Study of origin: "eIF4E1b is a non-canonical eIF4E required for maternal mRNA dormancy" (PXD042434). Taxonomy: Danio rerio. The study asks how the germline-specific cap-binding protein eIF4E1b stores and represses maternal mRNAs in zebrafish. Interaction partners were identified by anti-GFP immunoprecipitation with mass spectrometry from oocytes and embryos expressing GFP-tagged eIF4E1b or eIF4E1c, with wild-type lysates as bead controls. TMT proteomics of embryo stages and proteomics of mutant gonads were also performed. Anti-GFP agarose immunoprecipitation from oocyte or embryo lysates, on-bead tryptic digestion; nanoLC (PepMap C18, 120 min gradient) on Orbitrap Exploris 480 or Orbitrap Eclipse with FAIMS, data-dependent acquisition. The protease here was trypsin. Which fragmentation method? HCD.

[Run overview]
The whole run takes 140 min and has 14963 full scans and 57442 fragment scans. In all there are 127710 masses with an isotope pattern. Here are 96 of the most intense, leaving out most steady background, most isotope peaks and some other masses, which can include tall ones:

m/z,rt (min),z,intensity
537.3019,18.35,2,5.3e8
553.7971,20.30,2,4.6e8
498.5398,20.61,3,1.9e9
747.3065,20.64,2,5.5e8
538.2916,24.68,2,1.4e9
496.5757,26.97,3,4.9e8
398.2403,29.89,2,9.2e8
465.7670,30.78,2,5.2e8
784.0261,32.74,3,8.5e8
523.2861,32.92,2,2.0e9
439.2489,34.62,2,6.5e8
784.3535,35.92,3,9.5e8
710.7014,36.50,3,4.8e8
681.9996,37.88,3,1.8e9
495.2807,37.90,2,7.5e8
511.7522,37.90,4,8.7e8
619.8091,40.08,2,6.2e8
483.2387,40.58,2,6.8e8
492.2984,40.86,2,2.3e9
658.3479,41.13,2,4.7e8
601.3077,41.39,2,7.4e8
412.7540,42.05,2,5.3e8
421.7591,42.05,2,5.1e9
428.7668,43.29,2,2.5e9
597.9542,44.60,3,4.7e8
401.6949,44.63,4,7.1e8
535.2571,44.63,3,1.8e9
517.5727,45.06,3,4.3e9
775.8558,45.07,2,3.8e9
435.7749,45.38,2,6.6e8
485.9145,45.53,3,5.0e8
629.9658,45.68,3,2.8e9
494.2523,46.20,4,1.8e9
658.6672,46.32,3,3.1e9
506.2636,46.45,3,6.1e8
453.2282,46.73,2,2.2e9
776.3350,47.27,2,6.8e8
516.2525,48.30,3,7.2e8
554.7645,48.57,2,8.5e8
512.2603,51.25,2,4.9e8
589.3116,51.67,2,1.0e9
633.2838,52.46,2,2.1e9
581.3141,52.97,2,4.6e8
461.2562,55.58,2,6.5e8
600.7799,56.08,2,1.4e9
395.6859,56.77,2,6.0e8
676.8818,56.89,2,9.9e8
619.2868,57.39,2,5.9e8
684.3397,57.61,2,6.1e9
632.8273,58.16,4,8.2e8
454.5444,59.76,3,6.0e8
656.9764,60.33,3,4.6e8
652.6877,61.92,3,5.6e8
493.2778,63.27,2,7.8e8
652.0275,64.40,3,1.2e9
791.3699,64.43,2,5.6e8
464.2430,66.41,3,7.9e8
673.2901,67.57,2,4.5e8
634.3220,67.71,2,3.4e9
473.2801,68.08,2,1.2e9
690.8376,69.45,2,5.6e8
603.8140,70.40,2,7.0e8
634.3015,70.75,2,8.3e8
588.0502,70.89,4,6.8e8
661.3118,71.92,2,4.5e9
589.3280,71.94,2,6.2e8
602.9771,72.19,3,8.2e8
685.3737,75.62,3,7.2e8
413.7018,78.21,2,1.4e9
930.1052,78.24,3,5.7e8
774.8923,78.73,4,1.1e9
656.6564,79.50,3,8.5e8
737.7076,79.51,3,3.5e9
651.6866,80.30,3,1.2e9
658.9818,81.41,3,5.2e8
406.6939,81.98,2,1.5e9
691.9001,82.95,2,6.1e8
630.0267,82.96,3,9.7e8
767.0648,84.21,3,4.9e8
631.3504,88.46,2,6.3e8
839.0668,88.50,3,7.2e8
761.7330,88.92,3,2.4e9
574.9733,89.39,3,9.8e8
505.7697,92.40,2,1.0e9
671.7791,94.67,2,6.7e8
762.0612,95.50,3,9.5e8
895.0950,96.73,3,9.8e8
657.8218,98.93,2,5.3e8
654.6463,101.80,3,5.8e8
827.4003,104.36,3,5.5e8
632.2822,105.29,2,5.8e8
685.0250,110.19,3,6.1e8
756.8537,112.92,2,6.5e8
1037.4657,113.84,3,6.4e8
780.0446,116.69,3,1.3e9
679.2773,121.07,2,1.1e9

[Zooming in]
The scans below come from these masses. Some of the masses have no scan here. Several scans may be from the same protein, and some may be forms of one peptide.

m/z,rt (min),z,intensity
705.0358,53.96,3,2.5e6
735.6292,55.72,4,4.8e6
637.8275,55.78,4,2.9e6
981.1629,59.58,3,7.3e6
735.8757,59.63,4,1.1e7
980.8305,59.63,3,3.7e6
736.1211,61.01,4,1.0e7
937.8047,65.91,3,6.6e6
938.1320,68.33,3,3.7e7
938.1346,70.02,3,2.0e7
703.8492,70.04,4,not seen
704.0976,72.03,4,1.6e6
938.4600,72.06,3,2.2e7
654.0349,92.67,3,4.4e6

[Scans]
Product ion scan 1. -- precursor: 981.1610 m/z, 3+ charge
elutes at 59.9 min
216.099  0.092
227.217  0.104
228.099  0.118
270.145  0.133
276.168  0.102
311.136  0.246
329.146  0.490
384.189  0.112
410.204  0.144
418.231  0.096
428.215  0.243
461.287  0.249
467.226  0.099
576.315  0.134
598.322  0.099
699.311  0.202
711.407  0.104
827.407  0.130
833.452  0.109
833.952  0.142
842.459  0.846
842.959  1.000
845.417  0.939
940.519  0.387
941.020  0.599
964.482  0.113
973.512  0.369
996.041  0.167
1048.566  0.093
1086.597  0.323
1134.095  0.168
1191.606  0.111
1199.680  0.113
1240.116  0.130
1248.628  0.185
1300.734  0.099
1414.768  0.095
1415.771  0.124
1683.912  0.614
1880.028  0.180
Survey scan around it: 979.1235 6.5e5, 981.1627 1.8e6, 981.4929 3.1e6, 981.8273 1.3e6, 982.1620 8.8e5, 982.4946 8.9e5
Match: ASSTVNNGN[Deamidated]SQPVPTANTIIKPGDDWKK via the M+1 peak 35%; alternatively ASSTVNNGNSQ[Deamidated]PVPTANTIIKPGDDWKK via the M+1 peak 35%; alternatively ASSTVNN[Deamidated]GNSQPVPTANTIIKPGDDWKK via the M+1 peak 15%
Source protein: Probable ATP-dependent RNA helicase DDX6 (ddx6, A0AC58HUN9)
Marked peaks (best match): y(15)^2 13C (842.96), y(7) (845.42), y(15)^2 (842.46), y(15) (1683.91), y(17)^2 13C (941.02), b(4)-H2O (329.15), y(17)^2 (940.52), y(8) (973.51), y(9) (1086.60), y(3) (461.29), b(5)-H2O (428.22), int(PGDDWK) (699.31), y(17) (1880.03), y(21)^2 (1134.10), y(18)-NH3^2 (996.04), y(15)-NH3^2 (833.95), y(4) (576.32), int(PTA) (270.15), y(7)-H2O (827.41), y(12) 13C (1415.77), b(3)-H2O (228.10), y(10) (1199.68), int(PTAN) (384.19), y(15)-H2O^2 (833.45), y(11) (1300.73), int(PTANTI) (598.32), y(12) (1414.77), int(SQ) (216.10)

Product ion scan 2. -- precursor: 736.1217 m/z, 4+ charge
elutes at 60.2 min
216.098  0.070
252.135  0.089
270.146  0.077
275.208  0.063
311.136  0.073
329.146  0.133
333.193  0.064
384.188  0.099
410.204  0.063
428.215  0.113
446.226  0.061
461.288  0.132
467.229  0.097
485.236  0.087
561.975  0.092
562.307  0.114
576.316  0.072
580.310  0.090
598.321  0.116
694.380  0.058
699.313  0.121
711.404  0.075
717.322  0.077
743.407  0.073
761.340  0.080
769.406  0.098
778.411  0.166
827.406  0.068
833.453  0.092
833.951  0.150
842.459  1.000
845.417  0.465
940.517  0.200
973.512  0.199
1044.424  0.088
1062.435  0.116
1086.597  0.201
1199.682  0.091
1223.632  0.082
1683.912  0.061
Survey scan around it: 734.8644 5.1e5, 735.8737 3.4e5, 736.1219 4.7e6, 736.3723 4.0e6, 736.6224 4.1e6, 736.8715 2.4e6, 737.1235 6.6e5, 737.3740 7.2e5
Match: ASSTVNN[Deamidated]GNSQPVPTANTIIKPGDDWKK via the M+1 peak 65%; alternatively ASSTVNNGN[Deamidated]SQPVPTANTIIKPGDDWKK via the M+1 peak 10%; alternatively ASSTVN[Deamidated]NGNSQPVPTANTIIKPGDDWKK via the M+1 peak 10%
Source protein: Probable ATP-dependent RNA helicase DDX6 (ddx6, A0AC58HUN9)
Marked peaks (best match): y(15)^2 (842.46), y(7) (845.42), y(9) (1086.60), y(17)^2 (940.52), y(8) (973.51), y(15)-NH3^2 (833.95), b(4)-H2O (329.15), y(3) (461.29), int(PGDDWK) (699.31), int(PTANTI) (598.32), y(15)^3 13C (562.31), b(5)-H2O (428.22), int(PTAN) (384.19), y(15)^3 (561.98), y(15)-H2O^2 (833.45), y(10) (1199.68), int(PVPTAN) (580.31), int(PTA-H2O) (252.14), b(11)-NH3 (1044.42), int(PTANT) (485.24), int(PTA) (270.15), y(13)^2 (743.41), y(4) (576.32), int(SQ) (216.10), y(7)-H2O (827.41), y(2) (275.21), y(15) (1683.91), b(5) (446.23)

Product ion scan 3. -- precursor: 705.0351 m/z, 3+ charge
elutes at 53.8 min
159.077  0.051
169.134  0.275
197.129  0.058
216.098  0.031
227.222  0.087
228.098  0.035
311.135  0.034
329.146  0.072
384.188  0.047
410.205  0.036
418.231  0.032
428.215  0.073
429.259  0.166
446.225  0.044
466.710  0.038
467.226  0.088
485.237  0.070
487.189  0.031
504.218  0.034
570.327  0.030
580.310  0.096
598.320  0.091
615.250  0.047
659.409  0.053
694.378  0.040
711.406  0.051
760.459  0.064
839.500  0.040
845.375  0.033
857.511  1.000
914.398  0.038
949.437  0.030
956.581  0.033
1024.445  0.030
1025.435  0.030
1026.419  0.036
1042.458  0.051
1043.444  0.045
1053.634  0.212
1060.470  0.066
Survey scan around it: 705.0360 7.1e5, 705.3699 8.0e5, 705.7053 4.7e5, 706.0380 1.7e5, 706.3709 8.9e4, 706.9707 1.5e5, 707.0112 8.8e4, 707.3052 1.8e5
Match: ASSTVNNGNSQPVPTANTIIK 90%
Source protein: Probable ATP-dependent RNA helicase DDX6 (ddx6, A0AC58HUN9)
Marked peaks: y(8) (857.51), int(PV-CO) (169.13), y(10) (1053.63), y(8)^2 (429.26), int(PVPTAN) (580.31), int(PTANTI) (598.32), b(5)-H2O (428.22), b(4)-H2O (329.15), int(PTANT) (485.24), b(11) (1060.47), y(7) (760.46), int(PV) (197.13), y(6) (659.41), b(2) (159.08), b(11)-H2O (1042.46), int(PTAN) (384.19), b(11)-NH3 (1043.44), b(5) (446.23), y(8)-H2O (839.50), b(10)-H2O (914.40), b(3)-H2O (228.10), b(9) (845.38), y(9) (956.58), a(5) (418.23), int(SQ) (216.10)

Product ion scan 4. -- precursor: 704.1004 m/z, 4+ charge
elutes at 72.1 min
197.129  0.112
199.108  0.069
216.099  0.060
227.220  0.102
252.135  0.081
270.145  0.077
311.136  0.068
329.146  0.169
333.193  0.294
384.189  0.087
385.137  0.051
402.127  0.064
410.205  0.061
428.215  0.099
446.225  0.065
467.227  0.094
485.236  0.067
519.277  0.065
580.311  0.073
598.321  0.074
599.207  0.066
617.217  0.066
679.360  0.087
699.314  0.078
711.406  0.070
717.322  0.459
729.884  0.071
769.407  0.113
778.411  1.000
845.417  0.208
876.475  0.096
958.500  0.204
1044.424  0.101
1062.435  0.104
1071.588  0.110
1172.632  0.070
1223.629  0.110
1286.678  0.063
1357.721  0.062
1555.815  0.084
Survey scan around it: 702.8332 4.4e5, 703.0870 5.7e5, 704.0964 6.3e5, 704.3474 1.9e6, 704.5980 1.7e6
Match: ASSTVNN[Deamidated]GNSQPVPTANTIIKPGDDWK via the M+1 peak 65%; alternatively ASSTVNNGN[Deamidated]SQPVPTANTIIKPGDDWK via the M+1 peak 10%; alternatively ASSTVN[Deamidated]NGNSQPVPTANTIIKPGDDWK via the M+1 peak 10%
Source protein: Probable ATP-dependent RNA helicase DDX6 (ddx6, A0AC58HUN9)
Marked peaks (best match): y(14)^2 (778.41), y(6) (717.32), y(2) (333.19), y(7) (845.42), y(8) (958.50), b(4)-H2O (329.15), y(14)-H2O^2 (769.41), int(PV) (197.13), y(9) (1071.59), b(11)-NH3 (1044.42), b(5)-H2O (428.22), y(16)^2 (876.48), int(PTAN) (384.19), y(12)^2 (679.36), y(14) (1555.82), int(PTA-H2O) (252.14), y(6)-H2O (699.31), int(PTA) (270.15), int(PTANTI) (598.32), int(PVPTAN) (580.31), y(13)^2 (729.88), y(10) (1172.63), int(PT) (199.11), int(PTANT) (485.24), b(5) (446.23), y(14)^3 (519.28), y(11) (1286.68), y(12) (1357.72), y(3)-NH3^2 (216.10), int(PGDD) (385.14)

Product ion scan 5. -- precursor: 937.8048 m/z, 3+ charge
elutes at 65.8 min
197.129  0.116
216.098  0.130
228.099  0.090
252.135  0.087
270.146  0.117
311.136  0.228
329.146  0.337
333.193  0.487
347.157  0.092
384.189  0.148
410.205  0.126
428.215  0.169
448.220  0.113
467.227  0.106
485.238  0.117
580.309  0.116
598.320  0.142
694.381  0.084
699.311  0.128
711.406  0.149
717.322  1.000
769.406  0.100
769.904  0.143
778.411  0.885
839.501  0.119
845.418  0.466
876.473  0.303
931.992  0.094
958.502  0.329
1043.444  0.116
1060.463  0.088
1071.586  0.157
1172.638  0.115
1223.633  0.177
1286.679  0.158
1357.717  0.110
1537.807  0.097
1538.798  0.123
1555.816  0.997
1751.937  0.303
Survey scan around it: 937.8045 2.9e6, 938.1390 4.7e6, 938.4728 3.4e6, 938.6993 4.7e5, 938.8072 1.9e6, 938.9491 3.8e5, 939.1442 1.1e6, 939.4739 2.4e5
Relative to scan 3, the neutral mass is about 698.31 Da heavier. Shared peaks include scan 3's b(11). Shifted by that mass, divided by the ion's charge: scan 3's y(6) to 1357.72 (y(12) here), y(8) to 1555.82 (y(14) here), y(8)^2 to 778.41 (y(14)^2 here), y(10) to 1751.94 (y(16) here).
Match: ASSTVNNGNSQPVPTANTIIKPGDDWK 90%
Source protein: Probable ATP-dependent RNA helicase DDX6 (ddx6, A0AC58HUN9)
Marked peaks: y(6) (717.32), y(14) (1555.82), y(14)^2 (778.41), y(2) (333.19), y(7) (845.42), b(4)-H2O (329.15), y(8) (958.50), y(16)^2 (876.47), y(16) (1751.94), b(5)-H2O (428.22), y(11) (1286.68), y(9) (1071.59), int(PTAN) (384.19), y(14)-NH3^2 (769.90), int(PTANTI) (598.32), y(3)-NH3^2 (216.10), y(6)-H2O (699.31), y(14)-NH3 (1538.80), int(PTANT) (485.24), int(PTA) (270.15), int(PVPTAN) (580.31), int(PV) (197.13), b(11)-NH3 (1043.44), y(10) (1172.64), y(3) (448.22), y(12) (1357.72), y(14)-H2O^2 (769.41), y(14)-H2O (1537.81), y(17)-NH3^2 (931.99), b(4) (347.16), b(3)-H2O (228.10), b(11) (1060.46), int(PTA-H2O) (252.14)

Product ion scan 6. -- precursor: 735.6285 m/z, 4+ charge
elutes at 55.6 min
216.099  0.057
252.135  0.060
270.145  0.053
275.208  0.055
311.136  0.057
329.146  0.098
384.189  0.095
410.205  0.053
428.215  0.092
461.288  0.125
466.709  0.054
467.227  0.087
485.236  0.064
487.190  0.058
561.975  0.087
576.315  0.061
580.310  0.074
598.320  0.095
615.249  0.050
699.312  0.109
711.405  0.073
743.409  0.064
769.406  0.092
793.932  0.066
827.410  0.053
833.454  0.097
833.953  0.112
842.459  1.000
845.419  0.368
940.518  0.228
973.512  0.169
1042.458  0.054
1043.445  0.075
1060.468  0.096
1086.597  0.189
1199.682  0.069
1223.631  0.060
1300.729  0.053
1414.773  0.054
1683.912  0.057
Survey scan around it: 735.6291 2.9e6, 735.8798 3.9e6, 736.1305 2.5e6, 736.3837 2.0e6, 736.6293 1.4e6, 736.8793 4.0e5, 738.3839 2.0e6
Against scan 5, the neutral mass is about 128.09 Da heavier. The peaks in common include that scan's b(11). Shifted by that mass: that scan's y(2) to 461.29 (y(3) here), y(3) to 576.32 (y(4) here), y(6) to 845.42 (y(7) here), y(7) to 973.51 (y(8) here), y(8) to 1086.60 (y(9) here).
Match: ASSTVNNGNSQPVPTANTIIKPGDDWKK 90%
Source protein: Probable ATP-dependent RNA helicase DDX6 (ddx6, A0AC58HUN9)
Marked peaks: y(15)^2 (842.46), y(7) (845.42), y(17)^2 (940.52), y(9) (1086.60), y(8) (973.51), y(3) (461.29), y(15)-NH3^2 (833.95), int(PGDDWK) (699.31), b(4)-H2O (329.15), y(15)-H2O^2 (833.45), b(11) (1060.47), int(PTAN) (384.19), int(PTANTI) (598.32), b(5)-H2O (428.22), y(15)^3 (561.98), b(11)-NH3 (1043.45), int(PVPTAN) (580.31), y(10) (1199.68), y(14)^2 (793.93), int(PTANT) (485.24), y(13)^2 (743.41), y(4) (576.32), int(PTA-H2O) (252.14), int(SQ) (216.10), y(15) (1683.91), y(2) (275.21), b(11)-H2O (1042.46), y(12) (1414.77), y(7)-H2O (827.41), y(11) (1300.73), int(PTA) (270.15)

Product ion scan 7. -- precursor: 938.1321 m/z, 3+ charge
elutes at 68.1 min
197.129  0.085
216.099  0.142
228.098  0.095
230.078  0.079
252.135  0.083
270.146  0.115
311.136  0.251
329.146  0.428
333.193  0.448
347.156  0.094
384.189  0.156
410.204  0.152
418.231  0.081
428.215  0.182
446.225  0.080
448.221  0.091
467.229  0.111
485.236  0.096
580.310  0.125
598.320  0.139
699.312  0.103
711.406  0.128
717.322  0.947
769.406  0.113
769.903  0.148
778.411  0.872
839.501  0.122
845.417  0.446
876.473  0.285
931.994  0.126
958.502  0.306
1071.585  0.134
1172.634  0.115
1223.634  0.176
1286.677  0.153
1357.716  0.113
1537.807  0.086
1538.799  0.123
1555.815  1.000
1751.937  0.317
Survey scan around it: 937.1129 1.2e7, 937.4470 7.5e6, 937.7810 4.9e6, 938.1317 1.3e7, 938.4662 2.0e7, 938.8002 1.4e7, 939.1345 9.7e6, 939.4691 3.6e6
Against scan 5, this peptide measures about 0.98 Da heavier. The peaks in common include scan 5's y(9), y(10), y(11), y(12), y(14), y(14)^2, y(16) and y(16)^2.
Match: ASSTVNN[Deamidated]GNSQPVPTANTIIKPGDDWK 65%; alternatively ASSTVNNGN[Deamidated]SQPVPTANTIIKPGDDWK 15%; alternatively ASSTVN[Deamidated]NGNSQPVPTANTIIKPGDDWK 10%; alternatively ASSTVNNGNSQ[Deamidated]PVPTANTIIKPGDDWK 5%
The fragments leave the site open.
Source protein: Probable ATP-dependent RNA helicase DDX6 (ddx6, A0AC58HUN9)
Marked peaks (best match): y(14) (1555.82), y(6) (717.32), y(14)^2 (778.41), y(2) (333.19), y(7) (845.42), b(4)-H2O (329.15), y(16) (1751.94), y(8) (958.50), y(16)^2 (876.47), b(5)-H2O (428.22), int(PTAN) (384.19), y(11) (1286.68), y(14)-NH3^2 (769.90), y(3)-NH3^2 (216.10), int(PTANTI) (598.32), y(9) (1071.59), y(17)-NH3^2 (931.99), int(PVPTAN) (580.31), y(14)-NH3 (1538.80), y(10) (1172.63), int(PTA) (270.15), y(14)-H2O^2 (769.41), y(12) (1357.72), y(6)-H2O (699.31), int(PTANT) (485.24), b(3)-H2O (228.10), b(4) (347.16), y(3) (448.22), y(14)-H2O (1537.81), int(PV) (197.13), int(PTA-H2O) (252.14), a(5) (418.23), b(5) (446.23), int(NN[Deamidated]) (230.08)

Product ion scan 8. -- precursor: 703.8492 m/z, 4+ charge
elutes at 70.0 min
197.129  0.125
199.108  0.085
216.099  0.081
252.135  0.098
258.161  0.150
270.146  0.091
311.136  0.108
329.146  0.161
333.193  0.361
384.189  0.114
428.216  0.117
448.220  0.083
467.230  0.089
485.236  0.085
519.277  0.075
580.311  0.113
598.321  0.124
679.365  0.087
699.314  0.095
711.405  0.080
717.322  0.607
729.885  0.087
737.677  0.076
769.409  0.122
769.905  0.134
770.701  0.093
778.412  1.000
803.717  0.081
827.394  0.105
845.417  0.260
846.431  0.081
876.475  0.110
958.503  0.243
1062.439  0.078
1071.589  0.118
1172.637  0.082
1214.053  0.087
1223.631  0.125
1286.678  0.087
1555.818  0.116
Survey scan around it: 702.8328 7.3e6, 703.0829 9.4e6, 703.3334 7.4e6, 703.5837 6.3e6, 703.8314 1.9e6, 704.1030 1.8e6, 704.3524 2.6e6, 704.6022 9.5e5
Relative to scan 5, the neutral mass is about 0.98 Da heavier. The peaks in common include scan 5's y(7), y(8), y(9), y(10), y(11), y(14), y(14)^2 and y(16)^2.
Match: ASSTVNN[Deamidated]GNSQPVPTANTIIKPGDDWK 65%; alternatively ASSTVNNGN[Deamidated]SQPVPTANTIIKPGDDWK 10%; alternatively ASSTVN[Deamidated]NGNSQPVPTANTIIKPGDDWK 10%
Source protein: Probable ATP-dependent RNA helicase DDX6 (ddx6, A0AC58HUN9)
Marked peaks (best match): y(14)^2 (778.41), y(6) (717.32), y(2) (333.19), y(7) (845.42), y(8) (958.50), b(4)-H2O (329.15), y(14)-NH3^2 (769.91), int(PV) (197.13), int(PTANTI) (598.32), y(14)-H2O^2 (769.41), y(9) (1071.59), b(5)-H2O (428.22), y(14) (1555.82), int(PTAN) (384.19), int(PVPTAN) (580.31), y(16)^2 (876.48), int(PTA-H2O) (252.14), y(6)-H2O (699.31), int(PTA) (270.15), y(12)^2 (679.37), y(13)^2 (729.89), y(11) (1286.68), int(PTANT) (485.24), int(PT) (199.11), y(3) (448.22), y(10) (1172.64), y(3)-NH3^2 (216.10), y(14)^3 (519.28)

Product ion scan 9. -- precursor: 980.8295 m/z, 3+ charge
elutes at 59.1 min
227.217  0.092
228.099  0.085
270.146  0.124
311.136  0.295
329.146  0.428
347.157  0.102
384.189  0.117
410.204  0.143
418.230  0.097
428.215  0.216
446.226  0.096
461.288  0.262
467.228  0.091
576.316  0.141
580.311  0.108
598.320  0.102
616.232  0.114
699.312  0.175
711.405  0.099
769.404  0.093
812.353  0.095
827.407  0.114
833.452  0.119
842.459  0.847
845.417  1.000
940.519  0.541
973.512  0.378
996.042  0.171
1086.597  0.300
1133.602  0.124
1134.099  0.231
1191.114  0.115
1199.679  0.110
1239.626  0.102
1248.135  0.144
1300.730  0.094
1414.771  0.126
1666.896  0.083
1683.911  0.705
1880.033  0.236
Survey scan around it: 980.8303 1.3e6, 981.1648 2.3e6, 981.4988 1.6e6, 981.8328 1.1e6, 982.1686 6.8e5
Relative to scan 6, the neutral mass is about 0.98 Da heavier. The peaks in common include scan 6's y(8), y(9), y(10), y(11), y(12), y(15), y(15)^2 and y(17)^2.
Match: ASSTVNN[Deamidated]GNSQPVPTANTIIKPGDDWKK 85%; alternatively ASSTVNNGN[Deamidated]SQPVPTANTIIKPGDDWKK 5%
The fragments leave the site open.
Source protein: Probable ATP-dependent RNA helicase DDX6 (ddx6, A0AC58HUN9)
Marked peaks (best match): y(7) (845.42), y(15)^2 (842.46), y(15) (1683.91), y(17)^2 (940.52), b(4)-H2O (329.15), y(8) (973.51), y(9) (1086.60), y(3) (461.29), y(17) (1880.03), y(21)^2 13C (1134.10), b(5)-H2O (428.22), int(PGDDWK) (699.31), y(18)-NH3^2 (996.04), y(23)^2 (1248.14), y(4) (576.32), y(12) (1414.77), y(21)^2 (1133.60), int(PTA) (270.15), y(15)-H2O^2 (833.45), int(PTAN) (384.19), y(22)^2 (1191.11), y(7)-H2O (827.41), y(10) (1199.68), int(PVPTAN) (580.31), int(PTANTI) (598.32), b(4) (347.16), y(23)-NH3^2 (1239.63), a(5) (418.23), b(5) (446.23), y(11) (1300.73), b(3)-H2O (228.10), y(15)-NH3 (1666.90)

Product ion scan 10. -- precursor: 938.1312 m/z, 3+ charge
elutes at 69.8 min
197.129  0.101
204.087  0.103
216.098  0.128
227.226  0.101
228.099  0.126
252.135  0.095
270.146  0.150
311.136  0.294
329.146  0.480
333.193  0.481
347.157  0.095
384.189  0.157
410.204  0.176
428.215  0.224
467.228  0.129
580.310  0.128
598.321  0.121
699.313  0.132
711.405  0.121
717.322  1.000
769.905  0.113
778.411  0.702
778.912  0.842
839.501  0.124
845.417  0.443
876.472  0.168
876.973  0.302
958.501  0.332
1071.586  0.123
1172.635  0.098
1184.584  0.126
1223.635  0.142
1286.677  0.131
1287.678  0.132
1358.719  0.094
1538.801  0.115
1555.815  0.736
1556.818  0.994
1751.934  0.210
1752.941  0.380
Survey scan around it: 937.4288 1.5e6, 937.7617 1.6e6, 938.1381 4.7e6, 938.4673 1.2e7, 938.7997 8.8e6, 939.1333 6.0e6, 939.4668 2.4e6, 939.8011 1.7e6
Relative to scan 5, this peptide measures about 0.98 Da heavier. The peaks in common include scan 5's y(8), y(9), y(10), y(11), y(14), y(14)^2, y(16) and y(16)^2.
Match: ASSTVNN[Deamidated]GNSQPVPTANTIIKPGDDWK 55%; alternatively ASSTVNNGN[Deamidated]SQPVPTANTIIKPGDDWK 10%; alternatively ASSTVN[Deamidated]NGNSQPVPTANTIIKPGDDWK 10%; alternatively ASSTVNNGNSQ[Deamidated]PVPTANTIIKPGDDWK 5%
The fragments leave the site open.
Source protein: Probable ATP-dependent RNA helicase DDX6 (ddx6, A0AC58HUN9)
Marked peaks (best match): y(6) (717.32), y(14) 13C (1556.82), y(14)^2 13C (778.91), y(14) (1555.82), y(14)^2 (778.41), y(2) (333.19), b(4)-H2O (329.15), y(7) (845.42), y(16) 13C (1752.94), y(8) (958.50), y(16)^2 13C (876.97), b(5)-H2O (428.22), y(16) (1751.93), y(16)^2 (876.47), int(PTAN) (384.19), int(PTA) (270.15), y(11) 13C (1287.68), y(6)-H2O (699.31), y(11) (1286.68), int(PVPTAN) (580.31), y(3)-NH3^2 (216.10), b(3)-H2O (228.10), y(9) (1071.59), int(PTANTI) (598.32), y(14)-NH3 (1538.80), y(14)-NH3^2 (769.91), int(PV) (197.13), y(10) (1172.64), int(PTA-H2O) (252.14), b(4) (347.16)

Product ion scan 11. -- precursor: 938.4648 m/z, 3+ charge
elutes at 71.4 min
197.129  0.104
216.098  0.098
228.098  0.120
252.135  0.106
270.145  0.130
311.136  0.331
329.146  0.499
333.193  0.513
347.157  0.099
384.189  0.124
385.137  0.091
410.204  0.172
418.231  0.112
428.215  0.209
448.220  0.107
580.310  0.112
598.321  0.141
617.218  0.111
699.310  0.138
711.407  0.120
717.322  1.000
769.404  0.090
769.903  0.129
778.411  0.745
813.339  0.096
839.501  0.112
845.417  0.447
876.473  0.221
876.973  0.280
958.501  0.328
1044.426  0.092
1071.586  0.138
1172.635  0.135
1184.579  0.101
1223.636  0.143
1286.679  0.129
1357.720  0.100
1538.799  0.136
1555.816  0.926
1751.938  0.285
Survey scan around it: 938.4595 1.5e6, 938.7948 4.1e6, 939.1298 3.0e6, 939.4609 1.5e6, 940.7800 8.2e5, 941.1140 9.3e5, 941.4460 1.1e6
Match: ASSTVNN[Deamidated]GNSQPVPTANTIIKPGDDWK via the M+1 peak 60%; alternatively ASSTVNNGN[Deamidated]SQPVPTANTIIKPGDDWK via the M+1 peak 15%; alternatively ASSTVN[Deamidated]NGNSQPVPTANTIIKPGDDWK via the M+1 peak 10%
Source protein: Probable ATP-dependent RNA helicase DDX6 (ddx6, A0AC58HUN9)
Marked peaks (best match): y(6) (717.32), y(14) (1555.82), y(14)^2 (778.41), y(2) (333.19), b(4)-H2O (329.15), y(7) (845.42), y(8) (958.50), y(16) (1751.94), y(16)^2 13C (876.97), y(16)^2 (876.47), b(5)-H2O (428.22), int(PTANTI) (598.32), y(9) (1071.59), y(6)-H2O (699.31), y(14)-NH3 (1538.80), y(10) (1172.64), int(PTA) (270.15), y(14)-NH3^2 (769.90), y(11) (1286.68), int(PTAN) (384.19), b(3)-H2O (228.10), int(PVPTAN) (580.31), y(3) (448.22), int(PTA-H2O) (252.14), int(PV) (197.13), y(12) (1357.72), b(4) (347.16), y(3)-NH3^2 (216.10), b(11)-NH3 (1044.43), int(PGDD) (385.14), y(14)-H2O^2 (769.40)

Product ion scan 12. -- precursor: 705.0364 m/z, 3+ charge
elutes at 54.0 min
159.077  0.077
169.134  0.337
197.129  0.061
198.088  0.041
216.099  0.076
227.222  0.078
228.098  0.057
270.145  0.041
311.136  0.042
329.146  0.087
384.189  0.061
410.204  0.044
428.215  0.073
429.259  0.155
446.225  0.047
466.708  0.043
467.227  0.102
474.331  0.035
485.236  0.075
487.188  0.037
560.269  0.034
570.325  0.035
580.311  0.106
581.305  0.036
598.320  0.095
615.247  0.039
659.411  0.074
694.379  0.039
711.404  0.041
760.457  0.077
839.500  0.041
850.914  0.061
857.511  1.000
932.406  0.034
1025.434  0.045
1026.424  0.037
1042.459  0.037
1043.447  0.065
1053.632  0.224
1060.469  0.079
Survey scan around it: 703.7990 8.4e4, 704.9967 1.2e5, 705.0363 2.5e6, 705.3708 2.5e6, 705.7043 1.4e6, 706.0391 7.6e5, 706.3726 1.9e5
The same precursor as scan 3 and at about the same time. Recurring here: that scan's b(2), b(5), b(11), y(6), y(7), y(8), y(8)^2 and y(10).
Match: ASSTVNNGNSQPVPTANTIIK 90%
Source protein: Probable ATP-dependent RNA helicase DDX6 (ddx6, A0AC58HUN9)
Marked peaks: y(8) (857.51), int(PV-CO) (169.13), y(10) (1053.63), y(8)^2 (429.26), int(PVPTAN) (580.31), int(PTANTI) (598.32), b(4)-H2O (329.15), b(11) (1060.47), y(7) (760.46), b(2) (159.08), int(SQ) (216.10), int(PTANT) (485.24), y(6) (659.41), b(5)-H2O (428.22), b(11)-NH3 (1043.45), int(PTAN) (384.19), int(PV) (197.13), b(3)-H2O (228.10), b(5) (446.23), y(8)-H2O (839.50), int(SQ-H2O) (198.09), int(PTA) (270.15), b(11)-H2O (1042.46), y(4) (474.33), b(6) (560.27), b(10) (932.41)

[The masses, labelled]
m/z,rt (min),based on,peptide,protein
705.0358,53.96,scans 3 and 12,ASSTVNNGNSQPVPTANTIIK,ddx6
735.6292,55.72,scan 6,ASSTVNNGNSQPVPTANTIIKPGDDWKK,ddx6
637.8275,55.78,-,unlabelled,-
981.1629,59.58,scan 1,ASSTVNNGN[Deamidated]SQPVPTANTIIKPGDDWKK via the M+1 peak (uncertain),ddx6
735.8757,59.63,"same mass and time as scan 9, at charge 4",ASSTVNN[Deamidated]GNSQPVPTANTIIKPGDDWKK (site uncertain),ddx6
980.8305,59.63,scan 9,ASSTVNN[Deamidated]GNSQPVPTANTIIKPGDDWKK (site uncertain),ddx6
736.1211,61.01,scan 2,ASSTVNN[Deamidated]GNSQPVPTANTIIKPGDDWKK via the M+1 peak (uncertain),ddx6
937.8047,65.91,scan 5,ASSTVNNGNSQPVPTANTIIKPGDDWK,ddx6
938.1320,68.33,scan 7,ASSTVNN[Deamidated]GNSQPVPTANTIIKPGDDWK (site uncertain),ddx6
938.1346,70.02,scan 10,ASSTVNN[Deamidated]GNSQPVPTANTIIKPGDDWK (site uncertain),ddx6
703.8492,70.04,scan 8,ASSTVNN[Deamidated]GNSQPVPTANTIIKPGDDWK (uncertain),ddx6
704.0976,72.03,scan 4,ASSTVNN[Deamidated]GNSQPVPTANTIIKPGDDWK via the M+1 peak (uncertain),ddx6
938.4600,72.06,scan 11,ASSTVNN[Deamidated]GNSQPVPTANTIIKPGDDWK via the M+1 peak (uncertain),ddx6
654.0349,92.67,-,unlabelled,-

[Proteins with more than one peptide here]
- Scans 1, 2, 3, 4, 5, 6, 7, 8, 9, 10, 11 and 12: 3 peptides of Probable ATP-dependent RNA helicase DDX6 (ddx6, A0AC58HUN9). These scans cover residues 48-75 of its 484 residues.